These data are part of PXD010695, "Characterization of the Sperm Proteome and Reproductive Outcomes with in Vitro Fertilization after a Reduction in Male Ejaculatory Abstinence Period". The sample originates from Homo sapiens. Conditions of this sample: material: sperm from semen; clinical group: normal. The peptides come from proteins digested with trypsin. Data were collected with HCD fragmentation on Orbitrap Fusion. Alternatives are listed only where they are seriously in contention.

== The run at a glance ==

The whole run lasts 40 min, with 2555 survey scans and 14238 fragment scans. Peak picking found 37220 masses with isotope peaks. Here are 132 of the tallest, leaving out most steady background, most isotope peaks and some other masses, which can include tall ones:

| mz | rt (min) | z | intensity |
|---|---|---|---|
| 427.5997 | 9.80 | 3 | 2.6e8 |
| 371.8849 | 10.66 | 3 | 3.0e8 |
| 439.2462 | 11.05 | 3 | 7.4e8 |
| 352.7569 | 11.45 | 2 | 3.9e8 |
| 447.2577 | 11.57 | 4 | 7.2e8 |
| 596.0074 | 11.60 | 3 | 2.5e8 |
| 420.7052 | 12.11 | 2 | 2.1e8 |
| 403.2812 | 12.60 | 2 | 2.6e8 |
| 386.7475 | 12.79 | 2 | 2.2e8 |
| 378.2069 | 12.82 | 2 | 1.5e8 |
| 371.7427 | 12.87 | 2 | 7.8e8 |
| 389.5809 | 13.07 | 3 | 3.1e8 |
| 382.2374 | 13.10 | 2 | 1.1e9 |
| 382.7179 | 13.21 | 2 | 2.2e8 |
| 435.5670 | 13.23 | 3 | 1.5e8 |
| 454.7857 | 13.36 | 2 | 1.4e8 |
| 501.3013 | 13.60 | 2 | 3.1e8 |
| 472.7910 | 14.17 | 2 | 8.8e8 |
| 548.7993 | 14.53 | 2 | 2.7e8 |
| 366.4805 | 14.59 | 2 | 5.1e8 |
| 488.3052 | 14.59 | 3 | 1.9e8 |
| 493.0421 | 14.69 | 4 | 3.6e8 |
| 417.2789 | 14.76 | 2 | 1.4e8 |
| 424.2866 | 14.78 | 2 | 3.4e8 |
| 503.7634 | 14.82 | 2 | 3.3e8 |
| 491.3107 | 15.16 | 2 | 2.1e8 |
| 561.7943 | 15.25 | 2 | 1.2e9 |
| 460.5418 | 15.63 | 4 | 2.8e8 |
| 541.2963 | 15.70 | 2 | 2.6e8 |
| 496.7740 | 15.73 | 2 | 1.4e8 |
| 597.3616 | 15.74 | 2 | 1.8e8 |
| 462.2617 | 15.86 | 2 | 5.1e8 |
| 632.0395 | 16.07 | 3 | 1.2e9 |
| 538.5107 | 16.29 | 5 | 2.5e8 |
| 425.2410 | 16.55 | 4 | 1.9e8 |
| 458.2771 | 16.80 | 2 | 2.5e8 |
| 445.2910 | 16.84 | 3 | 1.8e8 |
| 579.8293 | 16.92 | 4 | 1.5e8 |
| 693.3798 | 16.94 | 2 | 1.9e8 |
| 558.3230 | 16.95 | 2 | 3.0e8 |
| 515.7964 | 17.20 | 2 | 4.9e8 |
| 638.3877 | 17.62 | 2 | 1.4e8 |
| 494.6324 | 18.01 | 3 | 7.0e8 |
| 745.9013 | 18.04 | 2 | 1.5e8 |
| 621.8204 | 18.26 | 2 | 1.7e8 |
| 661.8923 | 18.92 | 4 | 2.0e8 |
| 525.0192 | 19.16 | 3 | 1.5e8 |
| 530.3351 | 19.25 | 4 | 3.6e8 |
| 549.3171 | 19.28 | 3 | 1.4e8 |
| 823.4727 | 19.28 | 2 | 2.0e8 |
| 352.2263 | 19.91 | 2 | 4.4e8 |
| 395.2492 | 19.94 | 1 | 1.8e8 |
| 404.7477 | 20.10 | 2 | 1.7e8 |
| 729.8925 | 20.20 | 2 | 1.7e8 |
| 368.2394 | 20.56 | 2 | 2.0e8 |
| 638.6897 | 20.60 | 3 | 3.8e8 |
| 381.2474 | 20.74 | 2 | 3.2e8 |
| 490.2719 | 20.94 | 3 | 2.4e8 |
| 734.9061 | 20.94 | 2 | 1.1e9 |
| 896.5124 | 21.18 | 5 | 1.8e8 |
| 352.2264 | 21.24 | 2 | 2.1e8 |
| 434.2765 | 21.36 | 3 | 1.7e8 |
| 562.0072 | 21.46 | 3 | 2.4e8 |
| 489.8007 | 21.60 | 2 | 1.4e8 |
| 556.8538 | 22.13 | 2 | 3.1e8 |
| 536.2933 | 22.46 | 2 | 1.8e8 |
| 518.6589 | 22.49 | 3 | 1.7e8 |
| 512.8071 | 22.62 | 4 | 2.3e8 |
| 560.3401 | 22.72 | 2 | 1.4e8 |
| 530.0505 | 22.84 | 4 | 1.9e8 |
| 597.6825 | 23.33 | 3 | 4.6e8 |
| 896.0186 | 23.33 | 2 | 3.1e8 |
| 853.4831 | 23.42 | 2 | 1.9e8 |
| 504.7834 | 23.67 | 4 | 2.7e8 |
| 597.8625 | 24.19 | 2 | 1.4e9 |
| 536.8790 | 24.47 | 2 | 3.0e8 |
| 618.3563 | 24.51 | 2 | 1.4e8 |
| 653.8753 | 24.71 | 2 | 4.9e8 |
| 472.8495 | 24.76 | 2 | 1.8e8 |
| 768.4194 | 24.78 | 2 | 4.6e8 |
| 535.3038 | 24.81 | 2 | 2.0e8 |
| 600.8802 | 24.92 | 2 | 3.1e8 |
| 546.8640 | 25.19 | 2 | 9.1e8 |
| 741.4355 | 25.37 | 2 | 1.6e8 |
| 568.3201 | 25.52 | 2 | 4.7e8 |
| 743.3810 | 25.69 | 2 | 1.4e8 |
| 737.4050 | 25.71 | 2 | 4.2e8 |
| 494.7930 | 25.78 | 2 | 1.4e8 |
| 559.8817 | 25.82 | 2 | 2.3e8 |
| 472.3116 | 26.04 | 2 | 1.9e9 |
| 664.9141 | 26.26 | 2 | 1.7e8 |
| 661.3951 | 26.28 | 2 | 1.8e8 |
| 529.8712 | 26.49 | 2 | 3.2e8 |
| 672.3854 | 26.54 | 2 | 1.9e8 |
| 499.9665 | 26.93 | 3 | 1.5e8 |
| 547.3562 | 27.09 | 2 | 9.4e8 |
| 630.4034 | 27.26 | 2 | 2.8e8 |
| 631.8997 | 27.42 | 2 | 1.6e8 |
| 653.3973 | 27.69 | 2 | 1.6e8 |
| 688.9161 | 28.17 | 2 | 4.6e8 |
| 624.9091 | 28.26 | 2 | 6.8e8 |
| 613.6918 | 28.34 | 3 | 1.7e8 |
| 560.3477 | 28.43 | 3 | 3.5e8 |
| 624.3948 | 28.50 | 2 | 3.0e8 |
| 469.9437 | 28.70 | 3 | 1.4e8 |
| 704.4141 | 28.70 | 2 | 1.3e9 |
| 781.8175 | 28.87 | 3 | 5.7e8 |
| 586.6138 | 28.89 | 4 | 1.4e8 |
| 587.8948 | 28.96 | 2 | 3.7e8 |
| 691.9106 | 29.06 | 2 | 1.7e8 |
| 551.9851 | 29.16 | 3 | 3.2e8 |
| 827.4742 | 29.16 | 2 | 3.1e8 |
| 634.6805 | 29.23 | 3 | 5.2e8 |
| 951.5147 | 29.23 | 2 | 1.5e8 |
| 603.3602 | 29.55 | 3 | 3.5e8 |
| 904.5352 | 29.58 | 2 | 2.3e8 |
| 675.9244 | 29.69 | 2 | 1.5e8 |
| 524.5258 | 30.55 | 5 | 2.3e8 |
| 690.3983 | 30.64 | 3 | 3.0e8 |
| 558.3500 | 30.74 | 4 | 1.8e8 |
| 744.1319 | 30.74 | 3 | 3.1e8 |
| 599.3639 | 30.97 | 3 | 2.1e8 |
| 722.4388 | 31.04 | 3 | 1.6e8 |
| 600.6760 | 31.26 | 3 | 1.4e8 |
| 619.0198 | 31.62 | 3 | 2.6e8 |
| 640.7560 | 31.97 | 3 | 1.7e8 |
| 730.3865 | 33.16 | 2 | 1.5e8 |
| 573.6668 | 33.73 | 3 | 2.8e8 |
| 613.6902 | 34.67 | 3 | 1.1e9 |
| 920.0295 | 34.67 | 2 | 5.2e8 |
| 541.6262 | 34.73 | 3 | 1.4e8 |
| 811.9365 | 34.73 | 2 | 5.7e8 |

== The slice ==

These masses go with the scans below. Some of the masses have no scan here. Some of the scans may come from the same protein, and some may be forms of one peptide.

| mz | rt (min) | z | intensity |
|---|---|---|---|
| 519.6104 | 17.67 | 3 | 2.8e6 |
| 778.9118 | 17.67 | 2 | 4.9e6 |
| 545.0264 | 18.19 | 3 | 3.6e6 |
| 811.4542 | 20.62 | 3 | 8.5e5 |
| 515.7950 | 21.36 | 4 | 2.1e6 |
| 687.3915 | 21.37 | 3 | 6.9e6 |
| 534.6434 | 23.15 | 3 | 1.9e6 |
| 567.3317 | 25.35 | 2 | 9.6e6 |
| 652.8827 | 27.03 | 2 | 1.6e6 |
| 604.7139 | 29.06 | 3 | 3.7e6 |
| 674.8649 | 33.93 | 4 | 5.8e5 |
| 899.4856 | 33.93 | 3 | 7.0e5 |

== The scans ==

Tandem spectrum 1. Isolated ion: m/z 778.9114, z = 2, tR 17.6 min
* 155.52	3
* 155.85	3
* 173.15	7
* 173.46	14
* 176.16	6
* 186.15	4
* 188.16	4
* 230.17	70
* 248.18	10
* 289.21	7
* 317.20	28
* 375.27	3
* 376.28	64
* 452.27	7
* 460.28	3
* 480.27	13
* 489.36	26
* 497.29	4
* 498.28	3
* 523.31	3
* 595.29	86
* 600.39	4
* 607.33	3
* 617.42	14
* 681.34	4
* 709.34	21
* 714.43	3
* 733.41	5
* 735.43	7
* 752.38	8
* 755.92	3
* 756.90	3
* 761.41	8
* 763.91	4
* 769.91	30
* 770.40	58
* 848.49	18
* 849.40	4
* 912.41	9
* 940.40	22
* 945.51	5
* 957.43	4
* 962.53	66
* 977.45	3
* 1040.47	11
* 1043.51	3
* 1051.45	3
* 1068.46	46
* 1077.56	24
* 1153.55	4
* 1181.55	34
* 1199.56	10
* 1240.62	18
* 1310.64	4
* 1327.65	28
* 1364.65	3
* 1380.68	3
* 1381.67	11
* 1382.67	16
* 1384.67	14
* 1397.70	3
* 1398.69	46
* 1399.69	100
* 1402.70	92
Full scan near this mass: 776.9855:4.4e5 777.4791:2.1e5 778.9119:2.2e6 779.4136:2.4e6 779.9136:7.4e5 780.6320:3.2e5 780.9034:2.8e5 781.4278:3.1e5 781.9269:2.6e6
Ranked matches:
#1 [TMT6plex]-SYDNAC[Carbamidomethyl]QIK[TMT6plex]	very strong, 99%
Protein: Tomoregulin-2 (TMEFF2, Q9UIK5)
Marked peaks: 230.17 (cleaved tag) | 289.21 (a1) | 317.20 (b1) | 376.28 (y1) | 452.27 (a2) | 480.27 (b2) | 489.36 (y2) | 595.29 (b3) | 600.39 (y3-NH3) | 617.42 (y3) | 681.34 (a4) | 709.34 (b4) | 769.91 (precursor-H2O++) | 770.40 (precursor-NH3++) | 848.49 (y5) | 912.41 (a6) | 940.40 (b6) | 945.51 (y6-NH3) | 962.53 (y6) | 1040.47 (a7) | 1068.46 (b7) | 1077.56 (y7) | 1153.55 (a8) | 1181.55 (b8) | 1240.62 (y8)

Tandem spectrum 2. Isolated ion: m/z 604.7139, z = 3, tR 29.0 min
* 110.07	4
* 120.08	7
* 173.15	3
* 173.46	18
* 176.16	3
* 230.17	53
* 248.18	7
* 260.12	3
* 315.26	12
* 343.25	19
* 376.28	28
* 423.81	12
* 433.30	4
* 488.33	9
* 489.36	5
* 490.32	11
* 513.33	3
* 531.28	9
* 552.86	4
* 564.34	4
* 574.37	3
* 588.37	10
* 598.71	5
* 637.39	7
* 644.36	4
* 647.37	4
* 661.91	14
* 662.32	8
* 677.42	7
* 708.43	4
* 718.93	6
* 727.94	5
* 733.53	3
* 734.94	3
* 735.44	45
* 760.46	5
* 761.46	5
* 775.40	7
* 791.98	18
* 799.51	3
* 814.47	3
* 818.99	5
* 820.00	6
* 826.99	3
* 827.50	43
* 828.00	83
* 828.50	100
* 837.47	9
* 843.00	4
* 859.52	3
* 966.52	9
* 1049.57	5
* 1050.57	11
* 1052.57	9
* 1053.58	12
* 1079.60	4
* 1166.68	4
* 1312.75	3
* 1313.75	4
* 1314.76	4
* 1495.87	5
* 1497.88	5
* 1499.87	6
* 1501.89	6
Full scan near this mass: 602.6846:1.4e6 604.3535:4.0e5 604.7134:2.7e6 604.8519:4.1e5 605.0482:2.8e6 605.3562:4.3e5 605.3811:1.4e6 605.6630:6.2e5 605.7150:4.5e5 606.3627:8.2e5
Ranked matches:
#1 [TMT6plex]-IFFAEEIK[TMT6plex]K[TMT6plex]	very strong, 99%
Protein: Maestro heat-like repeat-containing protein family member 2B (MROH2B, Q7Z745)
Marked peaks: 120.08 (F immonium) | 230.17 (cleaved tag) | 315.26 (a1) | 343.25 (b1) | 376.28 (y1) | 423.81 (y3++) | 488.33 (y4++) | 490.32 (b2) | 552.86 (y5++) | 588.37 (y6++) | 598.71 (precursor-H2O+++) | 637.39 (b3) | 661.91 (y7++) | 708.43 (b4) | 718.93 (b8++) | 733.53 (y2) | 735.44 (y8++) | 837.47 (b5) | 966.52 (b6) | 1079.60 (b7)

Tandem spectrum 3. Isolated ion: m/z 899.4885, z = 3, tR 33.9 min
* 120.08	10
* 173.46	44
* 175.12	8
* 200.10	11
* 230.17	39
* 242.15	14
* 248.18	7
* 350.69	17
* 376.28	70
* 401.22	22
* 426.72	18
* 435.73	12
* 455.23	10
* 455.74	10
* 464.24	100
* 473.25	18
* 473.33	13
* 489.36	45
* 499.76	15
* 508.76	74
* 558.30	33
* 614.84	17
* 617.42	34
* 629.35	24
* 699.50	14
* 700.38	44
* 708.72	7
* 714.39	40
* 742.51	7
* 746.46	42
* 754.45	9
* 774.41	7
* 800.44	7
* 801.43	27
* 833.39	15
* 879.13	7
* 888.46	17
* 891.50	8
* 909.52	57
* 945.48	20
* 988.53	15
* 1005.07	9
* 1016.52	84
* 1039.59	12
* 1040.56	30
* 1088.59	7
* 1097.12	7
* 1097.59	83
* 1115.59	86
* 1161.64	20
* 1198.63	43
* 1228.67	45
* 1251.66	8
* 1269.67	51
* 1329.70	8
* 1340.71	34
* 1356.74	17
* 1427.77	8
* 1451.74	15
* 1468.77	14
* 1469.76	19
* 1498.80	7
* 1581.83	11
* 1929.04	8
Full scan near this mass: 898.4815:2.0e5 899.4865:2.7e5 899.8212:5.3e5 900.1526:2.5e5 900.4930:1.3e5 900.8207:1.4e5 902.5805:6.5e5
Ranked matches:
#1 [TMT6plex]-SSGPAATSGAVLQAATGMYEQLK[TMT6plex]	very strong, 99%
Protein: 26S proteasome non-ATPase regulatory subunit 8 (PSMD8, P48556)
Marked peaks: 200.10 (internal-QA) | 230.17 (cleaved tag) | 242.15 (internal-LQ) | 376.28 (y1) | 489.36 (y2) | 617.42 (y3) | 629.35 (b5) | 700.38 (b6) | 746.46 (y4) | 801.43 (b7) | 888.46 (b8) | 909.52 (y5) | 945.48 (b9) | 988.53 (a10) | 1016.52 (b10) | 1040.56 (y6) | 1097.59 (y7) | 1115.59 (b11) | 1198.63 (y8) | 1228.67 (b12) | 1251.66 (y9-H2O) | 1269.67 (y9) | 1340.71 (y10) | 1356.74 (b13) | 1427.77 (b14) | 1451.74 (y11-NH3) | 1468.77 (y11) | 1469.76 (y11 M+1) | 1498.80 (b15)

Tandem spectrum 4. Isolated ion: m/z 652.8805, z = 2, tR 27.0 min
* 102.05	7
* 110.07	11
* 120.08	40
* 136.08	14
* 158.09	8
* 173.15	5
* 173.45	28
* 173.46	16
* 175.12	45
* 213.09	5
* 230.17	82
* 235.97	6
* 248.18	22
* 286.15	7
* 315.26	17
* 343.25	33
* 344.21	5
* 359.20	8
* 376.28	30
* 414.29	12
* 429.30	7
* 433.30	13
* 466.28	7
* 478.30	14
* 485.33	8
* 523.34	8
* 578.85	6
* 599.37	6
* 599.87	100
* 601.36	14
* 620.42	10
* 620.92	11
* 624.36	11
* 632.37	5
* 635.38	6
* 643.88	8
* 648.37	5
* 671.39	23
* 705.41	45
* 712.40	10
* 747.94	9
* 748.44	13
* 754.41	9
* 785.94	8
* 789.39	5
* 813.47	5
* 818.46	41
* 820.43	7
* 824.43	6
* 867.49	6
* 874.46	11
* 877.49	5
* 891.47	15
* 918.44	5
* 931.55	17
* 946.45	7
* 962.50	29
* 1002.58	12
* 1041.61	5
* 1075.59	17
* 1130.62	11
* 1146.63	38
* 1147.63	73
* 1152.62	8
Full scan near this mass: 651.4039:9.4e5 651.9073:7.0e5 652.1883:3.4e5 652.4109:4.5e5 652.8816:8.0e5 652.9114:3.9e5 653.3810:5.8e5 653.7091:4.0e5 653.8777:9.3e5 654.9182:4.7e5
Ranked matches:
#1 [TMT6plex]-LAAN[Deamidated]AFLAQR	very strong, 98%
Protein: UDP-glucose 6-dehydrogenase (UGDH, O60701)
Marked peaks: 120.08 (F immonium) | 158.09 (y1-NH3) | 175.12 (y1) | 230.17 (cleaved tag) | 286.15 (y2-NH3) | 315.26 (a1) | 343.25 (b1) | 414.29 (b2) | 485.33 (b3) | 643.88 (precursor-H2O++) | 671.39 (b5) | 705.41 (y6) | 818.46 (b6) | 820.43 (y7) | 891.47 (y8) | 931.55 (b7) | 962.50 (y9) | 1002.58 (b8)

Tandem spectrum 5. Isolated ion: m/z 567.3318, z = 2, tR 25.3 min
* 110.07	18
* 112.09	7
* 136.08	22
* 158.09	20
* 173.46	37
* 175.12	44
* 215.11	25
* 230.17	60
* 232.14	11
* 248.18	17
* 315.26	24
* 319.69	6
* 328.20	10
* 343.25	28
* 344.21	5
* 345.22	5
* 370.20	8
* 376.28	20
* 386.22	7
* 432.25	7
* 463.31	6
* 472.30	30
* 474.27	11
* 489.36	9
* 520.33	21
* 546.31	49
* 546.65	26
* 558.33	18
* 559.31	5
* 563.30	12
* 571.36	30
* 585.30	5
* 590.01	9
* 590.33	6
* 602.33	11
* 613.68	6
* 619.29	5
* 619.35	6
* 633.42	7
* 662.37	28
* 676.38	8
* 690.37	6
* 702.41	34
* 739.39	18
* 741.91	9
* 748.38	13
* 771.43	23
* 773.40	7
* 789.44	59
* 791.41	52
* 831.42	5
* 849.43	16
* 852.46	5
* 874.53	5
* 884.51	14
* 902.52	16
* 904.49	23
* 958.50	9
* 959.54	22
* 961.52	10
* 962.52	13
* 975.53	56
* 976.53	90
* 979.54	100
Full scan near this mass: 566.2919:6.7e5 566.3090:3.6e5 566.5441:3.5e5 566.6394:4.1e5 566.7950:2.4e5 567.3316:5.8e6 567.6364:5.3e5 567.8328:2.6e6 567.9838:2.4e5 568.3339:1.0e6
Ranked matches:
#1 [TMT6plex]-IEVMSLGR	very strong, 99%
Protein: Tomoregulin-2 (TMEFF2, Q9UIK5)
Marked peaks: 112.09 (R-NH3 immonium) | 158.09 (y1-NH3) | 175.12 (y1) | 215.11 (y2-NH3) | 230.17 (cleaved tag) | 232.14 (y2) | 315.26 (a1) | 328.20 (y3-NH3) | 343.25 (b1) | 345.22 (y3) | 432.25 (y4) | 472.30 (b2) | 558.33 (precursor-H2O++) | 563.30 (y5) | 571.36 (b3) | 662.37 (y6) | 702.41 (b4) | 771.43 (b5-H2O) | 773.40 (y7-H2O) | 789.44 (b5) | 791.41 (y7) | 874.53 (a6) | 884.51 (b6-H2O) | 902.52 (b6) | 959.54 (b7)

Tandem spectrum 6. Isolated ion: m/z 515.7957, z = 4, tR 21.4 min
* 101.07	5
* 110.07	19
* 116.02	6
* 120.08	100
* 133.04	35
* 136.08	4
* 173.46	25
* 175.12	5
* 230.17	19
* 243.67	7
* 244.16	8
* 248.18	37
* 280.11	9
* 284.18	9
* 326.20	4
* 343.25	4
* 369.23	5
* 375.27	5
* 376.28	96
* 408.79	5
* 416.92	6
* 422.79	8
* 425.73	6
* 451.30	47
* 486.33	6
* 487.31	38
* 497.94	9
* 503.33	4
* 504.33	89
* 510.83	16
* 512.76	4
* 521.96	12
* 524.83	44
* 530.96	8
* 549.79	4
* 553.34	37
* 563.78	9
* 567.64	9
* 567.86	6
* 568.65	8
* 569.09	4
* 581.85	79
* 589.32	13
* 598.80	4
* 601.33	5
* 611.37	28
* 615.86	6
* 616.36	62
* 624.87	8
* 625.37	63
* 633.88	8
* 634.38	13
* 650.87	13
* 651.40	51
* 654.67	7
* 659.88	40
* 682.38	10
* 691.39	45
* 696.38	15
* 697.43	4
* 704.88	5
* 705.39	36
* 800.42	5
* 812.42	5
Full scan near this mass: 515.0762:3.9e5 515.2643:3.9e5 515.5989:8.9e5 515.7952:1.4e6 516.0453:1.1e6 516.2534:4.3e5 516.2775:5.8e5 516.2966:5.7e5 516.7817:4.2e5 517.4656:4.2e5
Ranked matches:
#1 [TMT6plex]-K[TMT6plex]ASVGFGGSC[Carbamidomethyl]FQK[TMT6plex]	very strong, 99%
Protein: UDP-glucose 6-dehydrogenase (UGDH, O60701)
Marked peaks: 101.07 (Q immonium) | 120.08 (F immonium) | 133.04 (C(cam) immonium) | 230.17 (cleaved tag) | 244.16 (y2-NH3++) | 326.20 (y3++) | 376.28 (y1) | 422.79 (b4++) | 451.30 (b5++) | 486.33 (y2-H2O) | 487.31 (y2-NH3) | 504.33 (y2) | 524.83 (b6++) | 553.34 (b7++) | 581.85 (b8++) | 616.36 (b9-H2O++) | 625.37 (b9++) | 634.38 (y3-NH3) | 651.40 (y3) | 696.38 (b10-H2O++) | 705.39 (b10++)

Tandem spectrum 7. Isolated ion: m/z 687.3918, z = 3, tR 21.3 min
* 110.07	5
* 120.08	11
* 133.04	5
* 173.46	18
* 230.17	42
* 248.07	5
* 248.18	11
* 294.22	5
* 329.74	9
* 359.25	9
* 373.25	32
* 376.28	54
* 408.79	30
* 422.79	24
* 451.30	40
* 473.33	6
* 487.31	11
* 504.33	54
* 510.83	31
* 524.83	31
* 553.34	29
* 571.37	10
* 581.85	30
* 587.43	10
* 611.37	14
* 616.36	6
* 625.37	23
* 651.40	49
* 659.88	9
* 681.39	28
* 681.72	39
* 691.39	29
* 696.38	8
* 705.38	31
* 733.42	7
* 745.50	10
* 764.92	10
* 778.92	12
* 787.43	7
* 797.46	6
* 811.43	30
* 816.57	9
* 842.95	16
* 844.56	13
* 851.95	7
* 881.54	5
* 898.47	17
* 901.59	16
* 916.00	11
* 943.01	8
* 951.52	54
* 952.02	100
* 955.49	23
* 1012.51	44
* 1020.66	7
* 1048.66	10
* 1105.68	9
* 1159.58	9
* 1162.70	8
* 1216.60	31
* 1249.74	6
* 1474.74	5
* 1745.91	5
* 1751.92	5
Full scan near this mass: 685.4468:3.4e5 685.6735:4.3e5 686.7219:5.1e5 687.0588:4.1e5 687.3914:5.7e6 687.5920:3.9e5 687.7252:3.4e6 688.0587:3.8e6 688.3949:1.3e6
The same neutral mass as scan 6, in a different charge state and at about the same time. Recurring here: that scan's b6++, b7++, b8++, b9++, b10++, y1, y2 and y3.
Ranked matches:
#1 [TMT6plex]-K[TMT6plex]ASVGFGGSC[Carbamidomethyl]FQK[TMT6plex]	very strong, 99%
Protein: UDP-glucose 6-dehydrogenase (UGDH, O60701)
Marked peaks: 120.08 (F immonium) | 133.04 (C(cam) immonium) | 230.17 (cleaved tag) | 248.07 (internal-SC[Carbamidomethyl]) | 294.22 (b1++) | 329.74 (b2++) | 373.25 (b3++) | 376.28 (y1) | 422.79 (b4++) | 451.30 (b5++) | 487.31 (y2-NH3) | 504.33 (y2) | 524.83 (b6++) | 553.34 (b7++) | 581.85 (b8++) | 587.43 (b1) | 616.36 (b9-H2O++) | 625.37 (b9++) | 651.40 (y3) | 681.39 (precursor-H2O+++) | 681.72 (precursor-NH3+++) | 696.38 (b10-H2O++) | 705.38 (b10++) | 745.50 (b3) | 778.92 (b11++) | 811.43 (y4) | 816.57 (a4) | 842.95 (b12++) | 844.56 (b4) | 898.47 (y5) | 901.59 (b5) | 955.49 (y6) | 1012.51 (y7) | 1020.66 (a6) | 1048.66 (b6) | 1105.68 (b7) | 1159.58 (y8) | 1162.70 (b8) | 1216.60 (y9) | 1249.74 (b9)

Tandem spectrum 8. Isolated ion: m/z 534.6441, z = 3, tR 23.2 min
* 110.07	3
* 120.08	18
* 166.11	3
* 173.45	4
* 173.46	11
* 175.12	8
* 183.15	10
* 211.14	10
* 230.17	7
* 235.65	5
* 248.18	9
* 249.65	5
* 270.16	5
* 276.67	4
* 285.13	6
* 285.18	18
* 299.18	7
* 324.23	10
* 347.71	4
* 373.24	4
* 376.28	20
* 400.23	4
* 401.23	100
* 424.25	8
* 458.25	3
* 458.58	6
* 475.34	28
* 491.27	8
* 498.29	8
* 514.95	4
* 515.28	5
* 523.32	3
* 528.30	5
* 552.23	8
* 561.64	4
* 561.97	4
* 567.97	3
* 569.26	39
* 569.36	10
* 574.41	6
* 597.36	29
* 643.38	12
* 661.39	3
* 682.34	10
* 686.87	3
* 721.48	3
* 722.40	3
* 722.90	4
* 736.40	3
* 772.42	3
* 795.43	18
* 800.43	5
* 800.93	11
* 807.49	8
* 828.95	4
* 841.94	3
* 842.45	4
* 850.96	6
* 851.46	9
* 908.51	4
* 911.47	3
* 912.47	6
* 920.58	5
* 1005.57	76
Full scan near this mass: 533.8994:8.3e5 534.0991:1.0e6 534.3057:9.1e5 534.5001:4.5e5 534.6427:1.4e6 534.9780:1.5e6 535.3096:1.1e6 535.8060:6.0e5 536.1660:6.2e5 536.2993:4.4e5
Ranked matches:
#1 [TMT6plex]-GNPVPILIPC[Carbamidomethyl]HR	very strong, 99%
Protein: Methylated-DNA--protein-cysteine methyltransferase (MGMT, P16455)
Marked peaks: 110.07 (H immonium) | 175.12 (y1) | 183.15 (internal-PI-CO) | 211.14 (internal-PI) | 230.17 (cleaved tag) | 285.13 (y4++) | 324.23 (internal-PIL) | 373.24 (a2) | 401.23 (b2) | 498.29 (b3) | 552.23 (y4-NH3) | 569.26 (y4) | 569.36 (a4) | 597.36 (b4) | 682.34 (y5) | 795.43 (y6) | 807.49 (b6) | 908.51 (y7) | 920.58 (b7) | 1005.57 (y8)

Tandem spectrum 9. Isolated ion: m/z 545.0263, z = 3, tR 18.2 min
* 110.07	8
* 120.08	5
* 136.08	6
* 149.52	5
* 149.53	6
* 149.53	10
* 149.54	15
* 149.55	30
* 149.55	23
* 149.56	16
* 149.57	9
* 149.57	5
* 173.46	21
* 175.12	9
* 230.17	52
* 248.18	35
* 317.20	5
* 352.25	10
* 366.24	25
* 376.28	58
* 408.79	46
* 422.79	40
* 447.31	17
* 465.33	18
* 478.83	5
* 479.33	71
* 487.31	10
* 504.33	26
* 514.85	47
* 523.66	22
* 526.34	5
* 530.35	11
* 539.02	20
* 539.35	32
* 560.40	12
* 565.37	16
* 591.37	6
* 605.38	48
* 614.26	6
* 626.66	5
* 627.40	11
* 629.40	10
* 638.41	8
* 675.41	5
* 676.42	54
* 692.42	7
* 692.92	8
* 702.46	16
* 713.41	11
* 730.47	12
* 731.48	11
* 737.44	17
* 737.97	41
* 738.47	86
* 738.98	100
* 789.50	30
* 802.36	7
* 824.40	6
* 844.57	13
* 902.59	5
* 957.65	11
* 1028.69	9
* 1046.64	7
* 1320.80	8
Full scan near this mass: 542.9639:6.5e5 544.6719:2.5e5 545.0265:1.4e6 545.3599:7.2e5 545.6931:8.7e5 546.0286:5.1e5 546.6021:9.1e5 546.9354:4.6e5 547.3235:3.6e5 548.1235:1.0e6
Ranked matches:
#1 [TMT6plex]-K[TMT6plex]GSILATQK[TMT6plex]	very strong, 99%
Protein: Cilia- and flagella-associated protein 263 (CFAP263, Q9H0I3)
Marked peaks: 230.17 (cleaved tag) | 366.24 (b3++) | 376.28 (y1) | 422.79 (b4++) | 479.33 (b5++) | 487.31 (y2-NH3) | 504.33 (y2) | 514.85 (b6++) | 539.02 (precursor-H2O+++) | 539.35 (precursor-NH3+++) | 565.37 (b7++) | 605.38 (y3) | 629.40 (b8++) | 676.42 (y4) | 731.48 (b3) | 789.50 (y5) | 844.57 (b4) | 902.59 (y6) | 957.65 (b5) | 1028.69 (b6) | 1046.64 (y8)

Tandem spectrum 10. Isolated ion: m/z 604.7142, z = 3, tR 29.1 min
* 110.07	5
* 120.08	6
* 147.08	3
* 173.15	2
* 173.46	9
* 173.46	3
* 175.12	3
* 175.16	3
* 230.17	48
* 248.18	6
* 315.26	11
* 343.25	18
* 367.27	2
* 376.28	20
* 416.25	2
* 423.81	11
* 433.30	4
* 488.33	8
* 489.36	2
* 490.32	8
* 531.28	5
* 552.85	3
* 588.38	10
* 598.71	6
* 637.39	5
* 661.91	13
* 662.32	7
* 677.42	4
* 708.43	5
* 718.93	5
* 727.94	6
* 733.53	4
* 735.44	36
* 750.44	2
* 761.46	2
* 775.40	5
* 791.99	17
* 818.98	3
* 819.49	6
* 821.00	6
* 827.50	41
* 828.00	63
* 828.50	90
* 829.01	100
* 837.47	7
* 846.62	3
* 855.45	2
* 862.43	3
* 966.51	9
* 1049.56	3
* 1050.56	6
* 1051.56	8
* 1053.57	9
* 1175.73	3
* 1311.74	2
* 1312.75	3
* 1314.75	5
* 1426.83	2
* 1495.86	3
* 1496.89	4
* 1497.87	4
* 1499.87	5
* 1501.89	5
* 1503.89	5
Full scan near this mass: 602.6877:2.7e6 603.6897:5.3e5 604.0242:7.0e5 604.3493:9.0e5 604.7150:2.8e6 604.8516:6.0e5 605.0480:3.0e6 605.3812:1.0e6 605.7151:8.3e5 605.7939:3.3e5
Same precursor as scan 2 and at about the same time. Shared peaks include that scan's y1, y2, y3++, y4++, y5++, y6++, y7++ and y8++.
Ranked matches:
#1 [TMT6plex]-IFFAEEIK[TMT6plex]K[TMT6plex]	very strong, 99%
Protein: Maestro heat-like repeat-containing protein family member 2B (MROH2B, Q7Z745)
Marked peaks: 120.08 (F immonium) | 230.17 (cleaved tag) | 315.26 (a1) | 343.25 (b1) | 367.27 (y2++) | 376.28 (y1) | 423.81 (y3++) | 488.33 (y4++) | 490.32 (b2) | 552.85 (y5++) | 588.38 (y6++) | 598.71 (precursor-H2O+++) | 637.39 (b3) | 661.91 (y7++) | 708.43 (b4) | 718.93 (b8++) | 733.53 (y2) | 735.44 (y8++) | 837.47 (b5) | 846.62 (y3) | 966.51 (b6) | 1175.73 (y6)

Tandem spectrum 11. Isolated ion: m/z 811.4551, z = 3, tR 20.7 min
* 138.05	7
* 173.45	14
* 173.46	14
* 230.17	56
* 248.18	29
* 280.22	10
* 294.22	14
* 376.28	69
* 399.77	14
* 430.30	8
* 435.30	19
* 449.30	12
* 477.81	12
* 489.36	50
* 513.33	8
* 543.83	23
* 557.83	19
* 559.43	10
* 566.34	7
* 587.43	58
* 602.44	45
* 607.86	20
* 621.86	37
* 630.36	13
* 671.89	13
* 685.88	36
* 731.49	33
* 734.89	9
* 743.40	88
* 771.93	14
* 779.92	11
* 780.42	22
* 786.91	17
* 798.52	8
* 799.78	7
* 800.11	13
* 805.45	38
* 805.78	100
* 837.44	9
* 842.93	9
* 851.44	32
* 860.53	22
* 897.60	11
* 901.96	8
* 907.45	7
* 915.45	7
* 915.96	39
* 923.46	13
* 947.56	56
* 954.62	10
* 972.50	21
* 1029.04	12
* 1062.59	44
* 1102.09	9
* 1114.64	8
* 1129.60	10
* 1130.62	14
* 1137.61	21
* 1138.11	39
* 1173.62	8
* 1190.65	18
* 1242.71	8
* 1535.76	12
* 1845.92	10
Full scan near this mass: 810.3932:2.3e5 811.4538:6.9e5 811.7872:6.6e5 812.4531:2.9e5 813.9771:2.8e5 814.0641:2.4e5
Ranked matches:
#1 [TMT6plex]-K[TMT6plex]PNVGC[Carbamidomethyl]QQDSEELLK[TMT6plex]	very strong, 99%
Protein: Ubiquitin-like modifier-activating enzyme 6 (UBA6, A0AVT1)
Marked peaks: 230.17 (cleaved tag) | 294.22 (b1++) | 376.28 (y1) | 399.77 (b3++) | 449.30 (b4++) | 477.81 (b5++) | 489.36 (y2) | 557.83 (b6++) | 559.43 (a1) | 587.43 (b1) | 602.44 (y3) | 621.86 (b7++) | 685.88 (b8++) | 731.49 (y4) | 734.89 (b9-NH3++) | 743.40 (b9++) | 786.91 (b10++) | 798.52 (b3) | 805.45 (precursor-H2O+++) | 805.78 (precursor-NH3+++) | 842.93 (b11-NH3++) | 851.44 (b11++) | 860.53 (y5) | 897.60 (b4) | 907.45 (b12-NH3++) | 915.96 (b12++) | 923.46 (y14++) | 947.56 (y6) | 954.62 (b5) | 972.50 (b13++) | 1029.04 (b14++) | 1062.59 (y7) | 1114.64 (b6) | 1173.62 (y8-NH3) | 1190.65 (y8) | 1242.71 (b7) | 1535.76 (y11) | 1845.92 (y14)

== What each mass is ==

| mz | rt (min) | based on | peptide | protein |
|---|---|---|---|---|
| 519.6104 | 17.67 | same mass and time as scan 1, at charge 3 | [TMT6plex]-SYDNAC[Carbamidomethyl]QIK[TMT6plex] | TMEFF2 |
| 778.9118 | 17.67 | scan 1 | [TMT6plex]-SYDNAC[Carbamidomethyl]QIK[TMT6plex] | TMEFF2 |
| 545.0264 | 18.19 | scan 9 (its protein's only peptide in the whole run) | [TMT6plex]-K[TMT6plex]GSILATQK[TMT6plex] | CFAP263 (rests on one peptide) |
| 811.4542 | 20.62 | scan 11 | [TMT6plex]-K[TMT6plex]PNVGC[Carbamidomethyl]QQDSEELLK[TMT6plex] | UBA6 |
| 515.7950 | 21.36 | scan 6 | [TMT6plex]-K[TMT6plex]ASVGFGGSC[Carbamidomethyl]FQK[TMT6plex] | UGDH |
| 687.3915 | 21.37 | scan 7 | [TMT6plex]-K[TMT6plex]ASVGFGGSC[Carbamidomethyl]FQK[TMT6plex] | UGDH |
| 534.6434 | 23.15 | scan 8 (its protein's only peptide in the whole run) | [TMT6plex]-GNPVPILIPC[Carbamidomethyl]HR | MGMT (rests on one peptide) |
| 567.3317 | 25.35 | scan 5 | [TMT6plex]-IEVMSLGR | TMEFF2 |
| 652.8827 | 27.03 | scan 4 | [TMT6plex]-LAAN[Deamidated]AFLAQR | UGDH |
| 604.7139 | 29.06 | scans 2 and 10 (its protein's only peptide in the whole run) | [TMT6plex]-IFFAEEIK[TMT6plex]K[TMT6plex] | MROH2B (rests on one peptide) |
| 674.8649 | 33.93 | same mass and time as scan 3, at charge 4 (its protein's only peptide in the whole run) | [TMT6plex]-SSGPAATSGAVLQAATGMYEQLK[TMT6plex] | PSMD8 (rests on one peptide) |
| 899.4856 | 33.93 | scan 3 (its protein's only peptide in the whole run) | [TMT6plex]-SSGPAATSGAVLQAATGMYEQLK[TMT6plex] | PSMD8 (rests on one peptide) |

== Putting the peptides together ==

- Scans 1 and 5: 2 peptides of Tomoregulin-2 (TMEFF2, Q9UIK5). These scans cover residues 201-209 and 219-226 of its 374 residues.
- Scans 4, 6 and 7: 2 peptides of UDP-glucose 6-dehydrogenase (UGDH, O60701). These scans cover residues 221-230 and 267-279 of its 494 residues.